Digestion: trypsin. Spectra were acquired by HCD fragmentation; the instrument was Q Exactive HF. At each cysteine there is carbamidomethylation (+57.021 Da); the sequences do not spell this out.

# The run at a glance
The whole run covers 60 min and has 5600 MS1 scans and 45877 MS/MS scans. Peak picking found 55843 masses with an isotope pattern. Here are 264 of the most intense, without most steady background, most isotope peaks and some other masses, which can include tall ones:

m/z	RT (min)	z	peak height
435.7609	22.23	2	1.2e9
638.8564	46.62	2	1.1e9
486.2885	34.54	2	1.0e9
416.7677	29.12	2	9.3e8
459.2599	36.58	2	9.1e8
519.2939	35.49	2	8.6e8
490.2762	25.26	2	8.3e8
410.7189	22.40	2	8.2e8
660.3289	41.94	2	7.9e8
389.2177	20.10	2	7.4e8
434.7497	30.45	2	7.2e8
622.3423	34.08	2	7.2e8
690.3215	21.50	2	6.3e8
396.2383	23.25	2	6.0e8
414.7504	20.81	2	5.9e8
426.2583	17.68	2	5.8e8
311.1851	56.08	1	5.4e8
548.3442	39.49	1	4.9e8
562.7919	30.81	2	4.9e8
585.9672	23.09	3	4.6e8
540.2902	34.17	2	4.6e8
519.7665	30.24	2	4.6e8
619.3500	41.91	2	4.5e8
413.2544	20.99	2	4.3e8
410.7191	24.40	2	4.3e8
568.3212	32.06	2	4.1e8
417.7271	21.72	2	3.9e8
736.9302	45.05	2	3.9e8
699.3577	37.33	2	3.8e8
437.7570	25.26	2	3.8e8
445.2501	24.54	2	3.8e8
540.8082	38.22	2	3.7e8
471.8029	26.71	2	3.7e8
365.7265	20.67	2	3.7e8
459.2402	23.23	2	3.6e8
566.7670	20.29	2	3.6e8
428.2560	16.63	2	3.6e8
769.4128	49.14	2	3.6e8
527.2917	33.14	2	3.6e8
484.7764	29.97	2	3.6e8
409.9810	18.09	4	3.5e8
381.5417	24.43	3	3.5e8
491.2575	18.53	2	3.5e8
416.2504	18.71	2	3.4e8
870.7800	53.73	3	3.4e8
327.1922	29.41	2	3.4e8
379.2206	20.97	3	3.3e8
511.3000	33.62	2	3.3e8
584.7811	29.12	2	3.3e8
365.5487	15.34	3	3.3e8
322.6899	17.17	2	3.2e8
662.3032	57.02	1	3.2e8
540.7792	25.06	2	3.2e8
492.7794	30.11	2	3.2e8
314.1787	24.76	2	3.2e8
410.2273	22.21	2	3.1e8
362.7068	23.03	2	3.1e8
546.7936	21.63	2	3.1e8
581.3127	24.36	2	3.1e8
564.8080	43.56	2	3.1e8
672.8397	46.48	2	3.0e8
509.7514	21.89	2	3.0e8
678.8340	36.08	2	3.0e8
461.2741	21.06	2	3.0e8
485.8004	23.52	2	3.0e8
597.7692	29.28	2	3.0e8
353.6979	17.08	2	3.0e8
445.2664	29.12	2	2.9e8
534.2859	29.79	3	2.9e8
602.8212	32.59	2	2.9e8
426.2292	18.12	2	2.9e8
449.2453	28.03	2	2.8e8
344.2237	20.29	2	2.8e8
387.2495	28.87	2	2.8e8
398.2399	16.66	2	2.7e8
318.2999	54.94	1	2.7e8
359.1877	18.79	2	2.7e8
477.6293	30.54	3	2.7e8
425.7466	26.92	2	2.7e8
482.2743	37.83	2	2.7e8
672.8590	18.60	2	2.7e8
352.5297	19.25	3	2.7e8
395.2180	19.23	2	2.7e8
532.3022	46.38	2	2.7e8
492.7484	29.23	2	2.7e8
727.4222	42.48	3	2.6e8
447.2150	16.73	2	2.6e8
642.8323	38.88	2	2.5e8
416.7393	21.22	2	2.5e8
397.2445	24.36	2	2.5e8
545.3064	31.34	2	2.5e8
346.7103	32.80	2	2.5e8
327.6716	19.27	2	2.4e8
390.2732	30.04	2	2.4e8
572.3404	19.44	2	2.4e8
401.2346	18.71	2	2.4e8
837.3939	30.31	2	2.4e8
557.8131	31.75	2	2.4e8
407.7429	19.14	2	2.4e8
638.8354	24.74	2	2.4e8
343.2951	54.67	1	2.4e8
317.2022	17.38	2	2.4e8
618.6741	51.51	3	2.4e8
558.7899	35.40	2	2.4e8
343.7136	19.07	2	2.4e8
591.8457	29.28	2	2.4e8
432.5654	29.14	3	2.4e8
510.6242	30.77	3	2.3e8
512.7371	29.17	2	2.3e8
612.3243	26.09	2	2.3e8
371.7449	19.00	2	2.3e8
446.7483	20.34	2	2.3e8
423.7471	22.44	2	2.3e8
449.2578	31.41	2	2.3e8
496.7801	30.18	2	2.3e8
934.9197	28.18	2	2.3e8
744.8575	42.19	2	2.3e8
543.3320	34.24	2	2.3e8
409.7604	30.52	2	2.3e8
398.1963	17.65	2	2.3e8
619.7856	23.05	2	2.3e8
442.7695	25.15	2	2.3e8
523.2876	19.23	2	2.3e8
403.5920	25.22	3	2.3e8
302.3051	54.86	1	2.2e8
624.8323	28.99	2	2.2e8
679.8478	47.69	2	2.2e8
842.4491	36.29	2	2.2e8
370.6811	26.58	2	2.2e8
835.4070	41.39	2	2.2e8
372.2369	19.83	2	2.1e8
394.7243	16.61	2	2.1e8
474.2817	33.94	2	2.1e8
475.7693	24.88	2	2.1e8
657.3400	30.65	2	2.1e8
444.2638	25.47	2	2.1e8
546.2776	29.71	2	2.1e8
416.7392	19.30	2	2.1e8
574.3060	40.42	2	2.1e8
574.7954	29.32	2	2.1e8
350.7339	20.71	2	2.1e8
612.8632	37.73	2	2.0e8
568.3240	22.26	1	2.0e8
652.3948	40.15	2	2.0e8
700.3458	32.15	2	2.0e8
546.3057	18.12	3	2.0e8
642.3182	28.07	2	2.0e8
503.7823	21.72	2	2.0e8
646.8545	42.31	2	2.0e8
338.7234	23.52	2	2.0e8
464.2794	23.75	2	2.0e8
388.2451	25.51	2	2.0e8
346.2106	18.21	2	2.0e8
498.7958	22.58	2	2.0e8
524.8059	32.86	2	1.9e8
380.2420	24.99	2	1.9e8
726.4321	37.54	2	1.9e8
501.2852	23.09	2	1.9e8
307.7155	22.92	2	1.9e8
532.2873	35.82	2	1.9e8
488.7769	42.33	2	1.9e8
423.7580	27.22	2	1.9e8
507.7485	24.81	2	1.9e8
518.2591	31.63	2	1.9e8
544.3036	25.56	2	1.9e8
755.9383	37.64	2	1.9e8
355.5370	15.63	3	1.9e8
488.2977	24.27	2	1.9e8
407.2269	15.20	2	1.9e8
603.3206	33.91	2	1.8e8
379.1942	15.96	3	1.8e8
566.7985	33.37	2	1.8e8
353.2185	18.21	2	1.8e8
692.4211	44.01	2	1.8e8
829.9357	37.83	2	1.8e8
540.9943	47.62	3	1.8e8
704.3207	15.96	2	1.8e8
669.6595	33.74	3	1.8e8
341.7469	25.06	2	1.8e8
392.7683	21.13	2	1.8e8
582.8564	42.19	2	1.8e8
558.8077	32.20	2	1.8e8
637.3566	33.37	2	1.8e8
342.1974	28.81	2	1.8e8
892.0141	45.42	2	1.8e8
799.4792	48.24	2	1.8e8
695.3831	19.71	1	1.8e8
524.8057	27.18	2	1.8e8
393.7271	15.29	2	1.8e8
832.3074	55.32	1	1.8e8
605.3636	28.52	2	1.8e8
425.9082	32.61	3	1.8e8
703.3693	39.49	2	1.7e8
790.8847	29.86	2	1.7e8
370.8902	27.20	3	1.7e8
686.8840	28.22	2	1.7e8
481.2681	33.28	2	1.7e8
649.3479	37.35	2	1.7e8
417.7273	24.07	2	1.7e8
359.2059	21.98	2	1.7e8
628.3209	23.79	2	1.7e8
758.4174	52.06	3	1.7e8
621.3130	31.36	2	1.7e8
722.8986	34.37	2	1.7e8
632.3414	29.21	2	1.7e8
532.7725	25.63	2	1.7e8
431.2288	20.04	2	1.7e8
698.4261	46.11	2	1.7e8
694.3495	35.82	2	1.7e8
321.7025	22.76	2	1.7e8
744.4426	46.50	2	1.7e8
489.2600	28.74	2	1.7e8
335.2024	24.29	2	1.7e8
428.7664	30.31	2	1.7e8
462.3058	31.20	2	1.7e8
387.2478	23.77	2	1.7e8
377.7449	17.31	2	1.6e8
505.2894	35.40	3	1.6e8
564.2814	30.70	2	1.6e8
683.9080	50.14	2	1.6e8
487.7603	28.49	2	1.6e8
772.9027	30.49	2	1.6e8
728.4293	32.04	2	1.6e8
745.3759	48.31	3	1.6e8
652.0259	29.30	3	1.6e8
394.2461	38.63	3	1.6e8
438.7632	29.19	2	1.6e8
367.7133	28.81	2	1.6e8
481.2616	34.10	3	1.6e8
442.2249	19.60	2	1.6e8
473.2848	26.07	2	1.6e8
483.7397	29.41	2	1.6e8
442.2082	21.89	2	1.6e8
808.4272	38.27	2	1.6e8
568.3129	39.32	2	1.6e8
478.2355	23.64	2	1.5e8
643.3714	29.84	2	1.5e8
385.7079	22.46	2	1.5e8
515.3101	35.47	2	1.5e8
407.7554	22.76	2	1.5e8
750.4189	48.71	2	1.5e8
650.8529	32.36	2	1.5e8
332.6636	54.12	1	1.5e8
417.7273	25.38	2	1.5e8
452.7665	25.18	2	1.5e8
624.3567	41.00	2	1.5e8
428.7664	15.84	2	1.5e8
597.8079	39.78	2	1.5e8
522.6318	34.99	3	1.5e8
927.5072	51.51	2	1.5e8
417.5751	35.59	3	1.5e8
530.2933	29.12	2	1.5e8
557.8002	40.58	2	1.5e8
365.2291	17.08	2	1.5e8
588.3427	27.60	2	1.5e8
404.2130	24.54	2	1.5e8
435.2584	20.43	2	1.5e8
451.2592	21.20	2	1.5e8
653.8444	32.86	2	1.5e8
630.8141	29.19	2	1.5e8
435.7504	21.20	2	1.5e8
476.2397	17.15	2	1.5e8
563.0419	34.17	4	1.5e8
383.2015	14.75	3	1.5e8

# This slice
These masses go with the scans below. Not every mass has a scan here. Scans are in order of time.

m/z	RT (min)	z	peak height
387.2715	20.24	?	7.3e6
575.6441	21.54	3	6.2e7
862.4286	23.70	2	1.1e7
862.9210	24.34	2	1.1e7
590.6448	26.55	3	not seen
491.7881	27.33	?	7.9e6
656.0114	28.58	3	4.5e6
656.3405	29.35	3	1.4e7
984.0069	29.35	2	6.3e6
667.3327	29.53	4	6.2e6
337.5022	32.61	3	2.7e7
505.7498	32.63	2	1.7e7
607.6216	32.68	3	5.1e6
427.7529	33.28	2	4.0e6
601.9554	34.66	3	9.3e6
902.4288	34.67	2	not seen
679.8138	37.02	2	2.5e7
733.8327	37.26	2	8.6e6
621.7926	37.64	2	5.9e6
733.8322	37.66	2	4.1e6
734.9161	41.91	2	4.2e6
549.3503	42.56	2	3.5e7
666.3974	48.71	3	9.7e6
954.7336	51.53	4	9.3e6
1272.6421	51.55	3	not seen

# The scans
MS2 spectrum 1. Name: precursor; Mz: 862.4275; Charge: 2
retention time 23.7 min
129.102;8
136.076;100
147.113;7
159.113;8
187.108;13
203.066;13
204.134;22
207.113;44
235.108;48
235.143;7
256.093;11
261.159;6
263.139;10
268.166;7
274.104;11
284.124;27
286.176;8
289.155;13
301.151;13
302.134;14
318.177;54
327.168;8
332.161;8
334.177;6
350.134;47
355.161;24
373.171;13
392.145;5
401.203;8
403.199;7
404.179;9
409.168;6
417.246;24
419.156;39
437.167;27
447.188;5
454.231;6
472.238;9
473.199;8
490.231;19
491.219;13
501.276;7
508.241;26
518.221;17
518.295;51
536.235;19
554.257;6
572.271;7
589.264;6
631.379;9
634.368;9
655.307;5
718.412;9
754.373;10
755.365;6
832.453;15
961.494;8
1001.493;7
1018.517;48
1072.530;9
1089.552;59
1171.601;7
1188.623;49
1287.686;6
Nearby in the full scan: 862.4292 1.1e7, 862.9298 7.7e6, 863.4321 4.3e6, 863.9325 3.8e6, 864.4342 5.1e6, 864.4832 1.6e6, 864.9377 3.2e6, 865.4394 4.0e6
Candidates: {"YADSVVAGENSITVNGK": 0.99}
Fragment ions: y1-H2O = 129.102, Imm-Y = 136.076, y1 = 147.113, y2-NH3 = 187.108, DS internal = 203.066, y2 = 204.134, a2 = 207.113, b2 = 235.108, ADS-H2O internal = 256.093, SVV-H2O internal = 268.166, ADS internal = 274.104, DSV-H2O internal = 284.124, SVV internal = 286.176, y3-NH3 = 301.151, DSV internal = 302.134, y3 = 318.177, b3 = 350.134, ADSV internal = 373.171, DSVV internal = 401.203, y4 = 417.246, b4-H2O = 419.156, b4 = 437.167, a5 = 508.241, b5-H2O = 518.221, y5 = 518.295, b5 = 536.235, y6 = 631.379, y7 = 718.412, y8 = 832.453, y9 = 961.494, y10-NH3 = 1001.493, y10 = 1018.517, y11-NH3 = 1072.530, y11 = 1089.552, y12-NH3 = 1171.601, y12 = 1188.623, y13 = 1287.686

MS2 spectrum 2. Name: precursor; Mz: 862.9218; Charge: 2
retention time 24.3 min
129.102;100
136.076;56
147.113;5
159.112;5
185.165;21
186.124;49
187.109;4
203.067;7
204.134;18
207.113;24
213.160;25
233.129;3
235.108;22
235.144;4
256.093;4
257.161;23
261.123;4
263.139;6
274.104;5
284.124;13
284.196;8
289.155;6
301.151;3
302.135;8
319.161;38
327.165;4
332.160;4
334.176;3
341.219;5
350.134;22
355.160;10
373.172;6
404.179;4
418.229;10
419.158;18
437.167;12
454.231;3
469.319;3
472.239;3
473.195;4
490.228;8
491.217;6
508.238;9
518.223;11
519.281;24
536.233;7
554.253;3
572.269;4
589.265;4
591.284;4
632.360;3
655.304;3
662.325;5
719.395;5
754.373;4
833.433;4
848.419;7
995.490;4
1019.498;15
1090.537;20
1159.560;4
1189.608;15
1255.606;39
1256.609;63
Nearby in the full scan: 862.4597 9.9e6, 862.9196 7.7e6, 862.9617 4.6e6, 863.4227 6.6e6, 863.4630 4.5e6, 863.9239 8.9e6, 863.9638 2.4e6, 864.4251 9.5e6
Compared with scan 1, this peptide measures about 0.99 Da heavier. Shared peaks include that scan's b2, b3, b4, b5, y1 and y2. Shifted by that mass: scan 1's y3 to 319.161, y4 to 418.229, y5 to 519.281, y6 to 632.360, y7 to 719.395.
Candidates: {"YADSVVAGENSITVN(+0.98)GK": 0.99}
Fragment ions: y1-H2O = 129.102, Imm-Y = 136.076, y1 = 147.113, y2-H2O = 186.124, y2-NH3 = 187.109, DS internal = 203.067, y2 = 204.134, a2 = 207.113, b2 = 235.108, ADS-H2O internal = 256.093, ADS internal = 274.104, y3-H2O = 301.151, y3-NH3 = 302.135, y3 = 319.161, b3 = 350.134, ADSV internal = 373.172, y4 = 418.229, b4-H2O = 419.158, b4 = 437.167, a5 = 508.238, b5-H2O = 518.223, y5 = 519.281, b5 = 536.233, y6 = 632.360, y7 = 719.395, y8 = 833.433, y10 = 1019.498, y11 = 1090.537, y12 = 1189.608

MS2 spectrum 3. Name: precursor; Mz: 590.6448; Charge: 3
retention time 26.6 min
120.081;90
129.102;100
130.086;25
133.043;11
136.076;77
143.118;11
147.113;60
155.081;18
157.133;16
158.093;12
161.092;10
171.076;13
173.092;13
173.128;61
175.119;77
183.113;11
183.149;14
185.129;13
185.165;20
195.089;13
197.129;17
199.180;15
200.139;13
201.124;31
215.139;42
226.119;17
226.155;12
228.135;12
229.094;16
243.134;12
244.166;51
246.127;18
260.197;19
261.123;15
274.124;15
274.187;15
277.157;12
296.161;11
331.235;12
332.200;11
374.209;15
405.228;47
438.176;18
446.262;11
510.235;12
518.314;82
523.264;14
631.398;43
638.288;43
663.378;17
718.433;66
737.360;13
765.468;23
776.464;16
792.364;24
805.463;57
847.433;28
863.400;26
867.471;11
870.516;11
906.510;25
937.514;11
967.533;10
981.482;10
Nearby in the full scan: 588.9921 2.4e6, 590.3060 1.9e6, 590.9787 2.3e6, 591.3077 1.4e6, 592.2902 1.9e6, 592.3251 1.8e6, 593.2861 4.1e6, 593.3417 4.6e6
Candidates: {"SIGHQDPGATSSLIMVR via the M+1 peak": 0.90}
Fragment ions: y1-NH3 = 158.093, a2 = 173.128, y1 = 175.119, b2-H2O = 183.113, b2 = 201.124, PGA internal = 226.119, y2 = 274.187, y3 = 405.228, GHQD internal = 438.176, y4 = 518.314, b5 = 523.264, y5 = 631.398, b6 = 638.288, y6 = 718.433, b8 = 792.364, y7 = 805.463, b9 = 863.400, y8 = 906.510

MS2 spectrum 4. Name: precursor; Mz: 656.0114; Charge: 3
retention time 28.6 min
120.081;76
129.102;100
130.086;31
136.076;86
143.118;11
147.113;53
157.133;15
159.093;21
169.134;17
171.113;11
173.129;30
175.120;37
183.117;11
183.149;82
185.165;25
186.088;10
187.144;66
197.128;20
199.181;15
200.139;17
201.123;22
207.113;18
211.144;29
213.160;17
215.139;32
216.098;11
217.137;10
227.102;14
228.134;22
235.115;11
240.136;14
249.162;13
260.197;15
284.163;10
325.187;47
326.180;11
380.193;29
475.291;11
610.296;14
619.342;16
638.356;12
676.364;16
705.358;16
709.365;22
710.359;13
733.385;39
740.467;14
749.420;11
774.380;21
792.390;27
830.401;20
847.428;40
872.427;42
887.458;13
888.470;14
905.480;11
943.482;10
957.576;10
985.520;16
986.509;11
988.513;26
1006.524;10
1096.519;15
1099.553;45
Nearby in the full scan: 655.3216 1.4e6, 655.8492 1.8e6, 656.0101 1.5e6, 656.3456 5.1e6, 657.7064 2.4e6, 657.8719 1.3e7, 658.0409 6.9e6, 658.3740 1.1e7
Candidates: {"ELHPEVSITLNGGGSGTGLK": 0.99}
Fragment ions: y1-H2O = 129.102, y1-NH3 = 130.086, y1 = 147.113, y4-NH3²⁺ = 201.123, a2 = 215.139, GTG internal = 216.098, y2 = 260.197, b3 = 380.193, y5 = 475.291, y7 = 619.342, y8 = 676.364, b6 = 705.358, y9 = 733.385, b7-H2O = 774.380, b7 = 792.390, y10-NH3 = 830.401, y10 = 847.428, b8-H2O = 887.458, b8 = 905.480, y11-NH3 = 943.482, b9-H2O = 988.513, b9 = 1006.524

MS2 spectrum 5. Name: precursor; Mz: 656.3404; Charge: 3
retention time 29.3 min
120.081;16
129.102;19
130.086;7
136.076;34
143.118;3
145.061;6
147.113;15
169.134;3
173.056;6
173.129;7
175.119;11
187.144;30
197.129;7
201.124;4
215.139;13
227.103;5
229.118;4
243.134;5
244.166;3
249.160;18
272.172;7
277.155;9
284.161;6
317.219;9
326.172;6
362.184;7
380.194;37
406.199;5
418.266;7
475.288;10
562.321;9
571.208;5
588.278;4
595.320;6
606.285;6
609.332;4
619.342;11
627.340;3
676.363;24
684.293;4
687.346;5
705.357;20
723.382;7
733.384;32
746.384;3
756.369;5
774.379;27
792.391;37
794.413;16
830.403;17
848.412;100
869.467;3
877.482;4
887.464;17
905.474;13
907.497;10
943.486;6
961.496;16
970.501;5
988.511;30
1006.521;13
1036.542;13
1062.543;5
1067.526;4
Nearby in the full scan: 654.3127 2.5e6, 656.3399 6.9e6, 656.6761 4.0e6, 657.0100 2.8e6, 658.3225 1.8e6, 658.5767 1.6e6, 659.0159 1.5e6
Compared with scan 4, the neutral mass is about 0.99 Da heavier. Shared peaks include that scan's b7, b8, b9, y1, y5, y7, y8 and y9. Moved by the same mass: scan 4's y10 to 848.412.
Candidates: {"ELHPEVSITLN(+0.98)GGGSGTGLK": 0.99}
Fragment ions: y1-H2O = 129.102, y1-NH3 = 130.086, GS internal = 145.061, y1 = 147.113, N(+0.98)G internal = 173.056, y4-NH3²⁺ = 201.124, a2 = 215.139, PE internal = 227.103, EV internal = 229.118, b2 = 243.134, y3 = 317.219, PEV internal = 326.172, b3-H2O = 362.184, b3 = 380.194, y4 = 418.266, y5 = 475.288, y6 = 562.321, b5-H2O = 588.278, b5 = 606.285, y7 = 619.342, PEVSIT internal = 627.340, y8 = 676.363, b6-H2O = 687.346, b6 = 705.357, y9 = 733.384, b7-H2O = 774.379, b7 = 792.391, y17²⁺ = 794.413, y10-H2O = 830.403, y10 = 848.412, a8 = 877.482, b8-H2O = 887.464, b8 = 905.474, y11-H2O = 943.486, y11 = 961.496, b9-H2O = 988.511, b9 = 1006.521, y12 = 1062.543

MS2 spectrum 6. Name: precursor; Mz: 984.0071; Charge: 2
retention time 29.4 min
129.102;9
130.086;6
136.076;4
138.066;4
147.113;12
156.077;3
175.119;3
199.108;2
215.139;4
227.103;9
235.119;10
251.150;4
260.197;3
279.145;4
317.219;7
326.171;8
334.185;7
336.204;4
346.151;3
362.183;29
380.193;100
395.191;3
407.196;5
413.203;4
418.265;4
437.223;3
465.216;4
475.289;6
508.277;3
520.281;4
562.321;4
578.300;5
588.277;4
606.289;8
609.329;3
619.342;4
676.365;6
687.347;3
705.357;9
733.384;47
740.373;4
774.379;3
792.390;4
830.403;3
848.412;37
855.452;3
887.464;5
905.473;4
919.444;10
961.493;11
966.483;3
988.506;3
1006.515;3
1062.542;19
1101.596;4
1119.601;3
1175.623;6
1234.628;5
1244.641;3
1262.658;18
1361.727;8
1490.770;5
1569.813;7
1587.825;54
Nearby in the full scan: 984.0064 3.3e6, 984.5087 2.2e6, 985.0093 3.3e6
Same neutral mass as scan 5, in a different charge state and at about the same time. Recurring here: that scan's y5, y6, y7, y8, y9, y10, y11 and y12.
Candidates: {"ELHPEVSITLN(+0.98)GGGSGTGLK": 0.99}
Fragment ions: y1-H2O = 129.102, y1-NH3 = 130.086, y1 = 147.113, PE-CO internal = 199.108, a2 = 215.139, PE internal = 227.103, HP internal = 235.119, LH internal = 251.150, y2 = 260.197, y3 = 317.219, PEV internal = 326.171, b3-H2O = 362.183, b3 = 380.193, PEVS internal = 413.203, y4 = 418.265, y5 = 475.289, y6 = 562.321, b5-H2O = 588.277, b5 = 606.289, y7 = 619.342, y8 = 676.365, b6-H2O = 687.347, b6 = 705.357, y9 = 733.384, b7-H2O = 774.379, b7 = 792.390, y10-H2O = 830.403, y10 = 848.412, b8-H2O = 887.464, b8 = 905.473, y11 = 961.493, b9-H2O = 988.506, b9 = 1006.515, y12 = 1062.542, b10-H2O = 1101.596, b10 = 1119.601, y13 = 1175.623, b11 = 1234.628, y14-H2O = 1244.641, y14 = 1262.658, y15 = 1361.727, y16 = 1490.770, y17-H2O = 1569.813, y17 = 1587.825

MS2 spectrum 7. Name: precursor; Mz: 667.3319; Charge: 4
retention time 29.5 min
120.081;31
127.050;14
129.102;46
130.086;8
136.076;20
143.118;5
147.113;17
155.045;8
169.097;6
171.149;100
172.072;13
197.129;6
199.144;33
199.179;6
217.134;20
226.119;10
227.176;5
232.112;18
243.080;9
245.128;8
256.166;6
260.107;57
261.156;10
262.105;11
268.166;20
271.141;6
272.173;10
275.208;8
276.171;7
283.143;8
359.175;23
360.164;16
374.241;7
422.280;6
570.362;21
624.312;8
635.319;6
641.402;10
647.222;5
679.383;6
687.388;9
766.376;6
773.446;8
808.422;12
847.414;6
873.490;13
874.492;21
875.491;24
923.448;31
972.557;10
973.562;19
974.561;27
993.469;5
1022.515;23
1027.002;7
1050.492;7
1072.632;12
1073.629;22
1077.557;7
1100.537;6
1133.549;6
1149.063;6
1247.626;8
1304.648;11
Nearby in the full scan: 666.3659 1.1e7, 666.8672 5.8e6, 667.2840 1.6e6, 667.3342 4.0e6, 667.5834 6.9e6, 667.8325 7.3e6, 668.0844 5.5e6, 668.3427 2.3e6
Candidates: {"VVGNPFDFKTEQGPQVDEEQFKK": 0.99}
Fragment ions: Imm-F = 120.081, y1-H2O = 129.102, y1-NH3 = 130.086, y1 = 147.113, a2 = 171.149, b2 = 199.144, b3 = 256.166, VGN internal = 271.141, y2 = 275.208, y3 = 422.280, y10²⁺ = 624.312, PFDFK internal = 635.319, y5 = 679.383, y19³⁺ = 766.376, y6 = 808.422, y7 = 923.448, y8 = 1022.515, y17²⁺ = 1027.002, b19-NH3²⁺ = 1050.492, y18²⁺ = 1100.537, y9-NH3 = 1133.549, y19²⁺ = 1149.063, y10 = 1247.626, y11 = 1304.648
Probably co-isolated: VCVVTMAPVINK (2+), giving b2 = 260.107, y2 = 261.156, b3 = 359.175, y3 = 374.241, y5 = 570.362, y6 = 641.402, y8 = 873.490, y9 = 972.557

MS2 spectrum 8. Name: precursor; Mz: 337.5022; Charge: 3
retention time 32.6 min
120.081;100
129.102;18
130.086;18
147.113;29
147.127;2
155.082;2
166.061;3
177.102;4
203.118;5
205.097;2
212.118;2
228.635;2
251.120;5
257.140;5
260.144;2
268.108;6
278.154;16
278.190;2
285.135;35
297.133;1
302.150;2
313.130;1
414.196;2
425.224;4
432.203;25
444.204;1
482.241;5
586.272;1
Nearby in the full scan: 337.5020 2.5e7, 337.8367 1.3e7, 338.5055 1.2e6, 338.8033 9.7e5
Candidates: {"FHFPGFMK": 0.99}
Fragment ions: Imm-F = 120.081, y1-H2O = 129.102, y1-NH3 = 130.086, y1 = 147.113, PG internal = 155.082, GF-CO internal = 177.102, GF internal = 205.097, a2 = 257.140, y2-H2O = 260.144, y2 = 278.154, b2 = 285.135, FPG internal = 302.150, b3-H2O = 414.196, y3 = 425.224, b3 = 432.203, y4 = 482.241, b5 = 586.272

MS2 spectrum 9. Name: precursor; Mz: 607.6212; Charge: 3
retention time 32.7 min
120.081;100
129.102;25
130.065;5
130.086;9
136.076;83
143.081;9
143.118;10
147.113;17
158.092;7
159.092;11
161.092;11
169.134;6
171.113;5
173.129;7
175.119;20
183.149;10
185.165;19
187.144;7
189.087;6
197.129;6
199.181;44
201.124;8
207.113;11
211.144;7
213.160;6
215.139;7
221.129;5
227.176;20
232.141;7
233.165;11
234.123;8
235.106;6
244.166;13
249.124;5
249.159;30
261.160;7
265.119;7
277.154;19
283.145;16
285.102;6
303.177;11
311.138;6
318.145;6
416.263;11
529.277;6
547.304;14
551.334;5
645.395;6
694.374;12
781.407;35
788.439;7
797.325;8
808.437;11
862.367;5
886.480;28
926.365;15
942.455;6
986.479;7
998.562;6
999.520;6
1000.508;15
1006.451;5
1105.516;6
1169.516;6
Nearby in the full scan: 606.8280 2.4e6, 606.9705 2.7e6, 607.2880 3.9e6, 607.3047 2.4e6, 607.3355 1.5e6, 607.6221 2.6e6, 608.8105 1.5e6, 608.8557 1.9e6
Candidates: {"M(+15.99)HPVDSNEISFMLAGR via the M+1 peak": 0.98}
Fragment ions: Imm-F = 120.081, y1-NH3 = 158.092, y1 = 175.119, y2 = 232.141, b2 = 285.102, y3 = 303.177, y4 = 416.263, y5 = 547.304, y6 = 694.374, y7 = 781.407, b7 = 797.325, b8-CH4SO = 862.367, b8 = 926.365

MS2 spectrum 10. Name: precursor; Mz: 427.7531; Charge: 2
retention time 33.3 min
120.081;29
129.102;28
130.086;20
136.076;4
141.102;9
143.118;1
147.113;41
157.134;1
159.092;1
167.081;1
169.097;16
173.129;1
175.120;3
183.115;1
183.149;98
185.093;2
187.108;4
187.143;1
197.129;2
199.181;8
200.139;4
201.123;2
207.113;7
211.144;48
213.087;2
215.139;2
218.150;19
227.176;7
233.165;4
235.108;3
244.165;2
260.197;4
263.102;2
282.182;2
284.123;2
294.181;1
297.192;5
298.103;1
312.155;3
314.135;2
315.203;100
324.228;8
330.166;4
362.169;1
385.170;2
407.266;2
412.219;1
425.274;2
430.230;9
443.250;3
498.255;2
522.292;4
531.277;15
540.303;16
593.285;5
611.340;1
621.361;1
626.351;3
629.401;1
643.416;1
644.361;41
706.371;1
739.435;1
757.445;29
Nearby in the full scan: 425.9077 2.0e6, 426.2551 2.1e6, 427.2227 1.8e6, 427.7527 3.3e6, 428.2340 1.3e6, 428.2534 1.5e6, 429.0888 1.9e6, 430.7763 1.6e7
Candidates: {"PLLTDPAK": 0.99}
Fragment ions: y1-H2O = 129.102, y1-NH3 = 130.086, PA-CO internal = 141.102, y1 = 147.113, PA internal = 169.097, a2 = 183.149, DP-CO internal = 185.093, LT-CO internal = 187.143, LT-H2O internal = 197.129, LL-CO internal = 199.181, y2-H2O = 200.139, y2-NH3 = 201.123, b2 = 211.144, DP internal = 213.087, LT internal = 215.139, y2 = 218.150, LL internal = 227.176, DPA internal = 284.123, y3-H2O = 297.192, LTD-H2O internal = 312.155, TDP internal = 314.135, y3 = 315.203, b3 = 324.228, LTD internal = 330.166, TDPA internal = 385.170, b4-H2O = 407.266, y4-H2O = 412.219, b4 = 425.274, y4 = 430.230, LLTD internal = 443.250, b5-H2O = 522.292, y5 = 531.277, b5 = 540.303, y6-H2O = 626.351, y6 = 644.361, y7-H2O = 739.435, y7 = 757.445

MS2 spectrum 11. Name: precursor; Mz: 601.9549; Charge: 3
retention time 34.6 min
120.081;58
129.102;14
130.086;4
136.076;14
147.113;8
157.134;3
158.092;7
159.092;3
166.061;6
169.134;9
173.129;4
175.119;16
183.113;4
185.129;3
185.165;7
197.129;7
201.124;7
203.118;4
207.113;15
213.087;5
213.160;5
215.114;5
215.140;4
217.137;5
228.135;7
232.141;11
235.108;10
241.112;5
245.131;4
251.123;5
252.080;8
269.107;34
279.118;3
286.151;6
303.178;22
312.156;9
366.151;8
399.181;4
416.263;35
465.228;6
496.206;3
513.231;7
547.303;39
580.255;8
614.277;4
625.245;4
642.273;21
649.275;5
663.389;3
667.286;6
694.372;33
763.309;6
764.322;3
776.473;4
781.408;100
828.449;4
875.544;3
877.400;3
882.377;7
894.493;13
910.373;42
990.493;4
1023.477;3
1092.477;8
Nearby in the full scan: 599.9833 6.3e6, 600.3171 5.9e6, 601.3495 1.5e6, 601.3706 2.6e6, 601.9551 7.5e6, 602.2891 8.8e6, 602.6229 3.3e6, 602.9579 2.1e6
Candidates: {"MHPVDSNEISFMLAGR": 0.99}
Fragment ions: Imm-F = 120.081, LA-CO internal = 157.134, y1-NH3 = 158.092, PV-CO internal = 169.134, IS-CO internal = 173.129, y1 = 175.119, IS-H2O internal = 183.113, LA internal = 185.129, PV internal = 197.129, IS internal = 201.124, SF-CO internal = 207.113, y2-NH3 = 215.114, ML-CO internal = 217.137, y2 = 232.141, SF internal = 235.108, a2 = 241.112, ML internal = 245.131, FM-CO internal = 251.123, b2 = 269.107, FM internal = 279.118, y3-NH3 = 286.151, y3 = 303.178, PVD internal = 312.156, SFM internal = 366.151, y4 = 416.263, b4 = 465.228, PVDSN internal = 513.231, y5 = 547.303, b5 = 580.255, PVDSNE internal = 642.273, b6-H2O = 649.275, b6 = 667.286, y6 = 694.372, y7 = 781.408, a8 = 882.377, y8 = 894.493, b8 = 910.373, b10-H2O = 1092.477

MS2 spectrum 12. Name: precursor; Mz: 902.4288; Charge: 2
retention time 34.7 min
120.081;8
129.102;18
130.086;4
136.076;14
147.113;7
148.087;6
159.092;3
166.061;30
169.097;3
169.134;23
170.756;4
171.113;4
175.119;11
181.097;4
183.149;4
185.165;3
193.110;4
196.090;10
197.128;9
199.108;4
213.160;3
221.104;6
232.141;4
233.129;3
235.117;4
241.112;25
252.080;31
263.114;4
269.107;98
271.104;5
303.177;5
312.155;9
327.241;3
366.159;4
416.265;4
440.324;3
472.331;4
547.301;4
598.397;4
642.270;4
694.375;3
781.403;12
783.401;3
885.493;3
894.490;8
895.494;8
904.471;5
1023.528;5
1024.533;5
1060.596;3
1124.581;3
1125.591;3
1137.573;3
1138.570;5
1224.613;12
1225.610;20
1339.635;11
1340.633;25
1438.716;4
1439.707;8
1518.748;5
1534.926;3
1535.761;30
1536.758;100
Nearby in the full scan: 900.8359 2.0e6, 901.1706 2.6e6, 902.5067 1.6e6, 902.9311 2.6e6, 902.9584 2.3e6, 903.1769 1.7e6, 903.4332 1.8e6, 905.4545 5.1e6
The same neutral mass as scan 11, at another charge and at about the same time. Recurring here: scan 11's y1, y2, y3, y4, y5, y6, y7 and y8.
Candidates: {"MHPVDSNEISFMLAGR": 0.99}
Fragment ions: Imm-F = 120.081, y1 = 175.119, y2 = 232.141, a2 = 241.112, b2 = 269.107, y3 = 303.177, PVD internal = 312.155, b3 = 366.159, y4 = 416.265, y5 = 547.301, PVDSNE internal = 642.270, y6 = 694.375, y7 = 781.403, y8 = 894.490, y8 iso1 = 895.494, y9 = 1023.528, y9 iso1 = 1024.533, y10 = 1137.573, y10 iso1 = 1138.570, y11 = 1224.613, y12 = 1339.635, y13 = 1438.716, y14 = 1535.761

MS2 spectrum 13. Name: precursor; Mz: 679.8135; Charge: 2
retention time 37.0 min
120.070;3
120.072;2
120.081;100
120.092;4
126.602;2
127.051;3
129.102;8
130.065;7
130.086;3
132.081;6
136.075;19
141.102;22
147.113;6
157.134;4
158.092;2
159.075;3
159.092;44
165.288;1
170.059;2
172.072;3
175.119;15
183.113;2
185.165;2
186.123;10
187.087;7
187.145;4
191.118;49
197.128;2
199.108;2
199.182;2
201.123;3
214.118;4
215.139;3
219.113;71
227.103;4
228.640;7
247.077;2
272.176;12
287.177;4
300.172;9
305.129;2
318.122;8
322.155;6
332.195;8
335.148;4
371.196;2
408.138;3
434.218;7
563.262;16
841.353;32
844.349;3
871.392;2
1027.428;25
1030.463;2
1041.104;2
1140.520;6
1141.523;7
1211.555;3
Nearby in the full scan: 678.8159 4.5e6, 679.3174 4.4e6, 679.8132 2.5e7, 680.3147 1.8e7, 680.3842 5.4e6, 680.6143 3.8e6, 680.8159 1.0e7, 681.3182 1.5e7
Candidates: {"FALWYDEVCR": 0.99}
Fragment ions: Imm-F = 120.081, Imm-Y = 136.075, y1-NH3 = 158.092, Imm-W = 159.092, y1 = 175.119, a2 = 191.118, b2 = 219.113, LW-CO internal = 272.176, LW internal = 300.172, y2-NH3 = 318.122, b3 = 332.195, y2 = 335.148, YDE internal = 408.138, y3 = 434.218, y4 = 563.262, y6 = 841.353, y7 = 1027.428, y8 = 1140.520, y8 iso1 = 1141.523, y9 = 1211.555

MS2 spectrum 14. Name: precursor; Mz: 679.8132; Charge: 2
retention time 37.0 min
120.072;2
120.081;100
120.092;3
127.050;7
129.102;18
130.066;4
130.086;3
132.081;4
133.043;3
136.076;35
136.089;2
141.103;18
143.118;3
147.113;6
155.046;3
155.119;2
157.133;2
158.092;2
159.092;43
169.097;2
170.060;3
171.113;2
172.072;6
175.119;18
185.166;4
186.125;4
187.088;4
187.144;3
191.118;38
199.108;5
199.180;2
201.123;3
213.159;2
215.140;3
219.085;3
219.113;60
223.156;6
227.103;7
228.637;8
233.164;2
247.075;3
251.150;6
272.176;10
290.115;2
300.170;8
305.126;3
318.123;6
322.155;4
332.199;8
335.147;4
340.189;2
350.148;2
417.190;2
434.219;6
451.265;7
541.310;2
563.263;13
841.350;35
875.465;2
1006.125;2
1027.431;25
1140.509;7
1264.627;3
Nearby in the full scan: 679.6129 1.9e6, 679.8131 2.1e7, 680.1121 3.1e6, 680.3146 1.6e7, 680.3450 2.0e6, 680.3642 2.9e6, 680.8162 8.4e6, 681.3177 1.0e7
Same precursor as scan 13 and at about the same time. The peaks in common include that scan's b3, y1, y2, y3, y4, y6, y7 and y8.
Candidates: {"FALWYDEVCR": 0.99}
Fragment ions: Imm-F = 120.081, Imm-C(cam) = 133.043, Imm-Y = 136.076, y1-NH3 = 158.092, Imm-W = 159.092, y1 = 175.119, a2 = 191.118, b2 = 219.113, LW-CO internal = 272.176, LW internal = 300.170, y2-NH3 = 318.123, WY-CO internal = 322.155, b3 = 332.199, y2 = 335.147, WY internal = 350.148, y3-NH3 = 417.190, y3 = 434.219, y4 = 563.263, y6 = 841.350, y7 = 1027.431, y8 = 1140.509

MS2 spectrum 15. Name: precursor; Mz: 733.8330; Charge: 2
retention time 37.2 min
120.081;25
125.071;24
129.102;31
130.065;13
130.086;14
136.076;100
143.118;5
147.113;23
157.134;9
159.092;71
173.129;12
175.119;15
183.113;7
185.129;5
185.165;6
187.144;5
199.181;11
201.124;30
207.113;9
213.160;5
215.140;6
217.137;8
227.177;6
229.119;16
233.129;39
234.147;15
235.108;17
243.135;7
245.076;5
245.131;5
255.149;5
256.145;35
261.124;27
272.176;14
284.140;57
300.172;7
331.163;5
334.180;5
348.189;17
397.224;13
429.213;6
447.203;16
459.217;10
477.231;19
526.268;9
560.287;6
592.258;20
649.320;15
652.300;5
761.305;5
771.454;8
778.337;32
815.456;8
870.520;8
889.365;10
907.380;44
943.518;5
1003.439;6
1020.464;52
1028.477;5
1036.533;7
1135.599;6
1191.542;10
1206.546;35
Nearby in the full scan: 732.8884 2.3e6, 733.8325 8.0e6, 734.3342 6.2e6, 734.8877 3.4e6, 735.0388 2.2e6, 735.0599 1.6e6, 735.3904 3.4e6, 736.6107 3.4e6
Candidates: {"YPWLEWDENSK": 0.99}
Fragment ions: y1-H2O = 129.102, y1-NH3 = 130.086, Imm-Y = 136.076, y1 = 147.113, Imm-W = 159.092, LE-CO internal = 215.140, a2 = 233.129, y2 = 234.147, LE internal = 243.135, DE internal = 245.076, PW-CO internal = 256.145, b2 = 261.124, WL-CO internal = 272.176, PW internal = 284.140, WL internal = 300.172, y3-NH3 = 331.163, y3 = 348.189, PWL internal = 397.224, WLE internal = 429.213, b3 = 447.203, y4-H2O = 459.217, y4 = 477.231, PWLE internal = 526.268, b4 = 560.287, y5 = 592.258, y10²⁺ = 652.300, y6-NH3 = 761.305, y6 = 778.337, y7-H2O = 889.365, y7 = 907.380, y8-NH3 = 1003.439, y8 = 1020.464, y9 = 1206.546

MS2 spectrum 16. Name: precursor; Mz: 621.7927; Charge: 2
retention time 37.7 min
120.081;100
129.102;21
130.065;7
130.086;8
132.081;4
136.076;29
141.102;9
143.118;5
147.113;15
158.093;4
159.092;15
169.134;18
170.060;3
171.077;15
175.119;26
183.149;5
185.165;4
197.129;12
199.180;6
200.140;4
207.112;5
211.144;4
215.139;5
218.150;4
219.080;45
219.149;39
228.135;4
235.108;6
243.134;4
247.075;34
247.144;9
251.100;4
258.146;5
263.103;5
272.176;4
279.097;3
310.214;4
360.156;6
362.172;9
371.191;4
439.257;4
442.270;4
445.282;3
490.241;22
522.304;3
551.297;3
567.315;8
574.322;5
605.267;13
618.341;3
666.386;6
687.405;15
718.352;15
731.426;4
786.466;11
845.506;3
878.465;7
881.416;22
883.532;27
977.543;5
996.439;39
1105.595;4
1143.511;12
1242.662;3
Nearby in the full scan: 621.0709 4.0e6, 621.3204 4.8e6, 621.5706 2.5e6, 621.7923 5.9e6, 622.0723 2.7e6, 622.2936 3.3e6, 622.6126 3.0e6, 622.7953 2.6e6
Candidates: {"VFDYLDWER": 0.99}
Fragment ions: Imm-F = 120.081, Imm-Y = 136.076, y1-NH3 = 158.093, Imm-W = 159.092, y1 = 175.119, a2 = 219.149, FD-CO internal = 235.108, b2 = 247.144, FD internal = 263.103, DY internal = 279.097, b3 = 362.172, y3 = 490.241, y4 = 605.267, y5 = 718.352, y6 = 881.416, y7 = 996.439, y8 = 1143.511

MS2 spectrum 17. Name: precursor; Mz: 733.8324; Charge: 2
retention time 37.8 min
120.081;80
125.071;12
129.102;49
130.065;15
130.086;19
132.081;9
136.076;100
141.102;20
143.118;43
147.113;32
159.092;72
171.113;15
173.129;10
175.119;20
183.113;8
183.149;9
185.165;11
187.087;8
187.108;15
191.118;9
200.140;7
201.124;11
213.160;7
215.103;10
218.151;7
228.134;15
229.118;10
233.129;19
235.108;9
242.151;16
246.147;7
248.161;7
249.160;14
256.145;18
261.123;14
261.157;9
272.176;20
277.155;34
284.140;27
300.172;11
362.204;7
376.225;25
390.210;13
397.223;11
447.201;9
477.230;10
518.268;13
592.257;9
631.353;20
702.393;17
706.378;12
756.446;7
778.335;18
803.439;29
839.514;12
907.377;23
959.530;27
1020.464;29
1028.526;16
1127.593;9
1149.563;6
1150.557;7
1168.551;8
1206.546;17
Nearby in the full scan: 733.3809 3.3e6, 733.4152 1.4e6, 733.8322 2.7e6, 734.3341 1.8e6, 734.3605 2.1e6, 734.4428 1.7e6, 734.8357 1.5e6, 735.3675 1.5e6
The same precursor as scan 15. The peaks in common include scan 15's b3, y1, y4, y5, y6, y7, y8 and y9.
Candidates: {"YPWLEWDENSK": 0.99}
Fragment ions: y1-H2O = 129.102, y1-NH3 = 130.086, Imm-Y = 136.076, y1 = 147.113, Imm-W = 159.092, a2 = 233.129, b2 = 261.123, PWL internal = 397.223, b3 = 447.201, y4 = 477.230, y5 = 592.257, y6 = 778.335, y7 = 907.377, y8 = 1020.464, y9 = 1206.546

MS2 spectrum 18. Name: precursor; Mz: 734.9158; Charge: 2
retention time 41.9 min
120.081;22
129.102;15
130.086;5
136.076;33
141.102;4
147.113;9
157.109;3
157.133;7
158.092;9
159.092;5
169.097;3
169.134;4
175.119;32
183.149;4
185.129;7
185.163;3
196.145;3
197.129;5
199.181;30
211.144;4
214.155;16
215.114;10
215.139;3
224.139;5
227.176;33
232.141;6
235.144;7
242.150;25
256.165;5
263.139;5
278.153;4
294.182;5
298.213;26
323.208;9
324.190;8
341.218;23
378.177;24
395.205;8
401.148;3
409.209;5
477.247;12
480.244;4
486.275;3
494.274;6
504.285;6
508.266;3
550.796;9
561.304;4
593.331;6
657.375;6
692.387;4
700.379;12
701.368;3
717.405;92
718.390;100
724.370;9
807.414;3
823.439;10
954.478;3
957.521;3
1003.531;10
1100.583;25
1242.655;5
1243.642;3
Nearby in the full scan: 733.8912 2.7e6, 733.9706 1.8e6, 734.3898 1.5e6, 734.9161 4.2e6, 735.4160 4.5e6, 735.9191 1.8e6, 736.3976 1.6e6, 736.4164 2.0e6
Candidates: {"ILAAPPVDALMVMK": 0.99}
Fragment ions: y1-H2O = 129.102, y1-NH3 = 130.086, y1 = 147.113, a2 = 199.181, b2 = 227.176, LAA internal = 256.165, y2 = 278.153, PPV internal = 294.182, b3 = 298.213, y7-H2O²⁺ = 395.205, PPVD internal = 409.209, PPVDA internal = 480.244, y4 = 508.266, y10²⁺ = 550.796, PPVDAL internal = 593.331, y6 = 692.387, y7 = 807.414, y9 = 1003.531, y10 = 1100.583, y12 = 1242.655

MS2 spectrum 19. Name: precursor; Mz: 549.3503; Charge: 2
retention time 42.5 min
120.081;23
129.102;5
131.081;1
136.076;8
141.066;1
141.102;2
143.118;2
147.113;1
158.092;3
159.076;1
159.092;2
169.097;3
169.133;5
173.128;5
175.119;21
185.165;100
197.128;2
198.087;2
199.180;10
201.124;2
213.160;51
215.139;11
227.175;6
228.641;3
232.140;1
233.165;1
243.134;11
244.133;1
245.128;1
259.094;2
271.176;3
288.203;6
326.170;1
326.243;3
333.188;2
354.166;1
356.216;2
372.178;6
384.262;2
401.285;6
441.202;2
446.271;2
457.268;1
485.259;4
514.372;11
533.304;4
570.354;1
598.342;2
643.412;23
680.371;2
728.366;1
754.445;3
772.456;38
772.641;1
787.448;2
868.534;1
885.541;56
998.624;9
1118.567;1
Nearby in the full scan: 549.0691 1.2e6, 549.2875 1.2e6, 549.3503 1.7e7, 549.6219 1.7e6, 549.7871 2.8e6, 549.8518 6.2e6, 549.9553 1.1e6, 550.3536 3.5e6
Candidates: {"VLLEELILR": 0.99}
Fragment ions: y1-NH3 = 158.092, y1 = 175.119, a2 = 185.165, LL-CO internal = 199.180, b2 = 213.160, LE-CO internal = 215.139, LL internal = 227.175, LE internal = 243.134, EE internal = 259.094, y2-NH3 = 271.176, y2 = 288.203, b3 = 326.243, LEE-H2O internal = 354.166, LLE internal = 356.216, LEE internal = 372.178, y3-NH3 = 384.262, y3 = 401.285, LLEE internal = 485.259, y4 = 514.372, y5 = 643.412, y6-H2O = 754.445, y6 = 772.456, y7 = 885.541, y8 = 998.624

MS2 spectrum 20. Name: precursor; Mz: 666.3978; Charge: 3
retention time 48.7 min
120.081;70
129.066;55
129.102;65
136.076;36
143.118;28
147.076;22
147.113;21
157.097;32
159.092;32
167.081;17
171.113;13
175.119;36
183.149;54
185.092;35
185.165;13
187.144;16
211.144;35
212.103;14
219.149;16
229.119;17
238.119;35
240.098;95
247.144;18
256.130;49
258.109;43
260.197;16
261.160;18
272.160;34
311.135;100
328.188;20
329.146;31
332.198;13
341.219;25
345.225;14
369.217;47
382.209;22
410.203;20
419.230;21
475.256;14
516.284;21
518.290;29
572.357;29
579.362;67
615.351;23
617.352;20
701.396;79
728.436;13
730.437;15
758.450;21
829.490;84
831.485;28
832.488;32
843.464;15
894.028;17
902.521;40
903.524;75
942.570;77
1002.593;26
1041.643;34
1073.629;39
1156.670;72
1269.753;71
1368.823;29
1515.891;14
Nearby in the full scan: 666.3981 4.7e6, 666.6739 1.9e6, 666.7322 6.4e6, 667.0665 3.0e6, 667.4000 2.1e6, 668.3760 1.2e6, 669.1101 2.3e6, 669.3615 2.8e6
Candidates: {"LPSALFVIDVLKENIAVR": 0.99}
Fragment ions: Imm-F = 120.081, y1 = 175.119, a2 = 183.149, b2 = 211.144, PSA-H2O internal = 238.119, PSA internal = 256.130, SAL internal = 272.160, VID internal = 328.188, ALF internal = 332.198, a4 = 341.219, y3 = 345.225, b4 = 369.217, SALF internal = 419.230, FVID internal = 475.256, PSALF internal = 516.284, y5 = 572.357, PSALFV internal = 615.351, y6 = 701.396, b7 = 728.436, y13²⁺ = 758.450, y7 = 829.490, y16²⁺ = 894.028, b17-NH3²⁺ = 903.524, y8 = 942.570, y9 = 1041.643, y10 = 1156.670, y11 = 1269.753, y12 = 1368.823, y13 = 1515.891

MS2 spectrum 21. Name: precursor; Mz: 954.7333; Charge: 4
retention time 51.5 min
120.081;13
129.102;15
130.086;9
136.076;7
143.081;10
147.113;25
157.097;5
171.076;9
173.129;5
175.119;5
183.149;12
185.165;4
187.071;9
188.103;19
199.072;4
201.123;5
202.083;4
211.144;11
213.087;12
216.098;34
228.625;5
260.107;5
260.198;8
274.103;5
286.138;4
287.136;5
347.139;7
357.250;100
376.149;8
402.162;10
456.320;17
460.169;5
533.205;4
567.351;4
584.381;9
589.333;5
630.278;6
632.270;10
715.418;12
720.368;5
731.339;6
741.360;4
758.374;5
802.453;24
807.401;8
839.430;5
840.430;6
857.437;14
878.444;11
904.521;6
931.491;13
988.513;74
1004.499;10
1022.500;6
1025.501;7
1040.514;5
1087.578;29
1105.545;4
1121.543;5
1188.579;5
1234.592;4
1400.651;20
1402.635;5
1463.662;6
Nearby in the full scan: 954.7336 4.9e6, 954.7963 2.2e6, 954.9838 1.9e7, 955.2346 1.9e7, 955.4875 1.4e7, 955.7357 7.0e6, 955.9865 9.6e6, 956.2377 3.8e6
Candidates: {"NTADLDKVFTENDIEAVIHFAANSLVGESMQVPLK": 0.99}
Fragment ions: Imm-F = 120.081, y1-H2O = 129.102, y1-NH3 = 130.086, AA internal = 143.081, y1 = 147.113, VG internal = 157.097, SL-CO internal = 173.129, PL-CO internal = 183.149, AD internal = 187.071, a2 = 188.103, b2-NH3 = 199.072, SL internal = 201.123, NS internal = 202.083, PL internal = 211.144, b2 = 216.098, MQ internal = 260.107, y2 = 260.198, GES internal = 274.103, VGE internal = 286.138, b3 = 287.136, SMQ internal = 347.139, y3 = 357.250, b4 = 402.162, y4 = 456.320, TEND internal = 460.169, y5-NH3 = 567.351, y5 = 584.381, b6 = 630.278, y6 = 715.418, b7 = 758.374, y7 = 802.453, b8-H2O = 839.430, b8 = 857.437, y8 = 931.491, y9 = 988.513, b9 = 1004.499, y10 = 1087.578, b10 = 1105.545, b11 = 1234.592, b13 = 1463.662

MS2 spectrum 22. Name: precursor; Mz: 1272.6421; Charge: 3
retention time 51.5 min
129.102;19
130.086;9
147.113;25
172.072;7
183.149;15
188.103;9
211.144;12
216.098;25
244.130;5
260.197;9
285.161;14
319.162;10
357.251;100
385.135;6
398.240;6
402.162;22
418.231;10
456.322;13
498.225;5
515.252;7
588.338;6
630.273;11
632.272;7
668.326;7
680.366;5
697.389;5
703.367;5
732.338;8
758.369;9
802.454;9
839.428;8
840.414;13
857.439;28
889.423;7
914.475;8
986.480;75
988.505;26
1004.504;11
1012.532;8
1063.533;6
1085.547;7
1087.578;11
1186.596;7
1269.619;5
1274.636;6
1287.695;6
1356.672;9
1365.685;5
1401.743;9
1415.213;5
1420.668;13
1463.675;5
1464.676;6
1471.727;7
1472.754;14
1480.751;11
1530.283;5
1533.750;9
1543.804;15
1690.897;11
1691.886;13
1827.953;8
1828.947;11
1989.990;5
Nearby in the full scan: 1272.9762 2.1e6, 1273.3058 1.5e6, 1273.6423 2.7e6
The same neutral mass as scan 21, in a different charge state and at about the same time. The peaks in common include scan 21's b13, y1, y2, y3, y4, y7, y9 and y10.
Candidates: {"NTADLDKVFTENDIEAVIHFAANSLVGESMQVPLK": 0.99}
Fragment ions: y1-H2O = 129.102, y1-NH3 = 130.086, y1 = 147.113, PL-CO internal = 183.149, a2 = 188.103, PL internal = 211.144, b2 = 216.098, DK internal = 244.130, y2 = 260.197, y3 = 357.251, b4-NH3 = 385.135, b4 = 402.162, y4 = 456.322, b5-NH3 = 498.225, b5 = 515.252, b6 = 630.273, b13²⁺ = 732.338, b7 = 758.369, y7 = 802.454, b8-H2O = 839.428, b8-NH3 = 840.414, b8 = 857.439, y17²⁺ = 914.475, b9-H2O = 986.480, y9 = 988.505, b9 = 1004.504, b19²⁺ = 1063.533, y10 = 1087.578, y12 = 1287.695, b25-NH3²⁺ = 1356.672, y13 = 1401.743, b13 = 1463.675, b13 iso1 = 1464.676, y27-NH3²⁺ = 1471.727, y15 = 1543.804, y16 = 1690.897, y17 = 1827.953, y17 iso1 = 1828.947

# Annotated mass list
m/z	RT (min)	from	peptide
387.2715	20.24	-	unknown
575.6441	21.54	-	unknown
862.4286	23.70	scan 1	YADSVVAGENSITVNGK
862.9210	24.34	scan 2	YADSVVAGENSITVN(+0.98)GK
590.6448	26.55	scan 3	SIGHQDPGATSSLIMVR via the M+1 peak
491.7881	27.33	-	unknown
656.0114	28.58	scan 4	ELHPEVSITLNGGGSGTGLK
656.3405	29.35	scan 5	ELHPEVSITLN(+0.98)GGGSGTGLK
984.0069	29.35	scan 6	ELHPEVSITLN(+0.98)GGGSGTGLK
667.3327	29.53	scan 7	VVGNPFDFKTEQGPQVDEEQFKK
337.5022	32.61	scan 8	FHFPGFMK
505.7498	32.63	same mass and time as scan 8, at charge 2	FHFPGFMK
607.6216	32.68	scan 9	M(+15.99)HPVDSNEISFMLAGR via the M+1 peak
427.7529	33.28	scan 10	PLLTDPAK
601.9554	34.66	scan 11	MHPVDSNEISFMLAGR
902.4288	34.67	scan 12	MHPVDSNEISFMLAGR
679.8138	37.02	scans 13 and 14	FALWYDEVCR
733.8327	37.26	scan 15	YPWLEWDENSK
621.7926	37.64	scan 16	VFDYLDWER
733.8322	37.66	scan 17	YPWLEWDENSK
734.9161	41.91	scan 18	ILAAPPVDALMVMK
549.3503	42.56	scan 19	VLLEELILR
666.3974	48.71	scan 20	LPSALFVIDVLKENIAVR
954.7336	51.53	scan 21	NTADLDKVFTENDIEAVIHFAANSLVGESMQVPLK
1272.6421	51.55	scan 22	NTADLDKVFTENDIEAVIHFAANSLVGESMQVPLK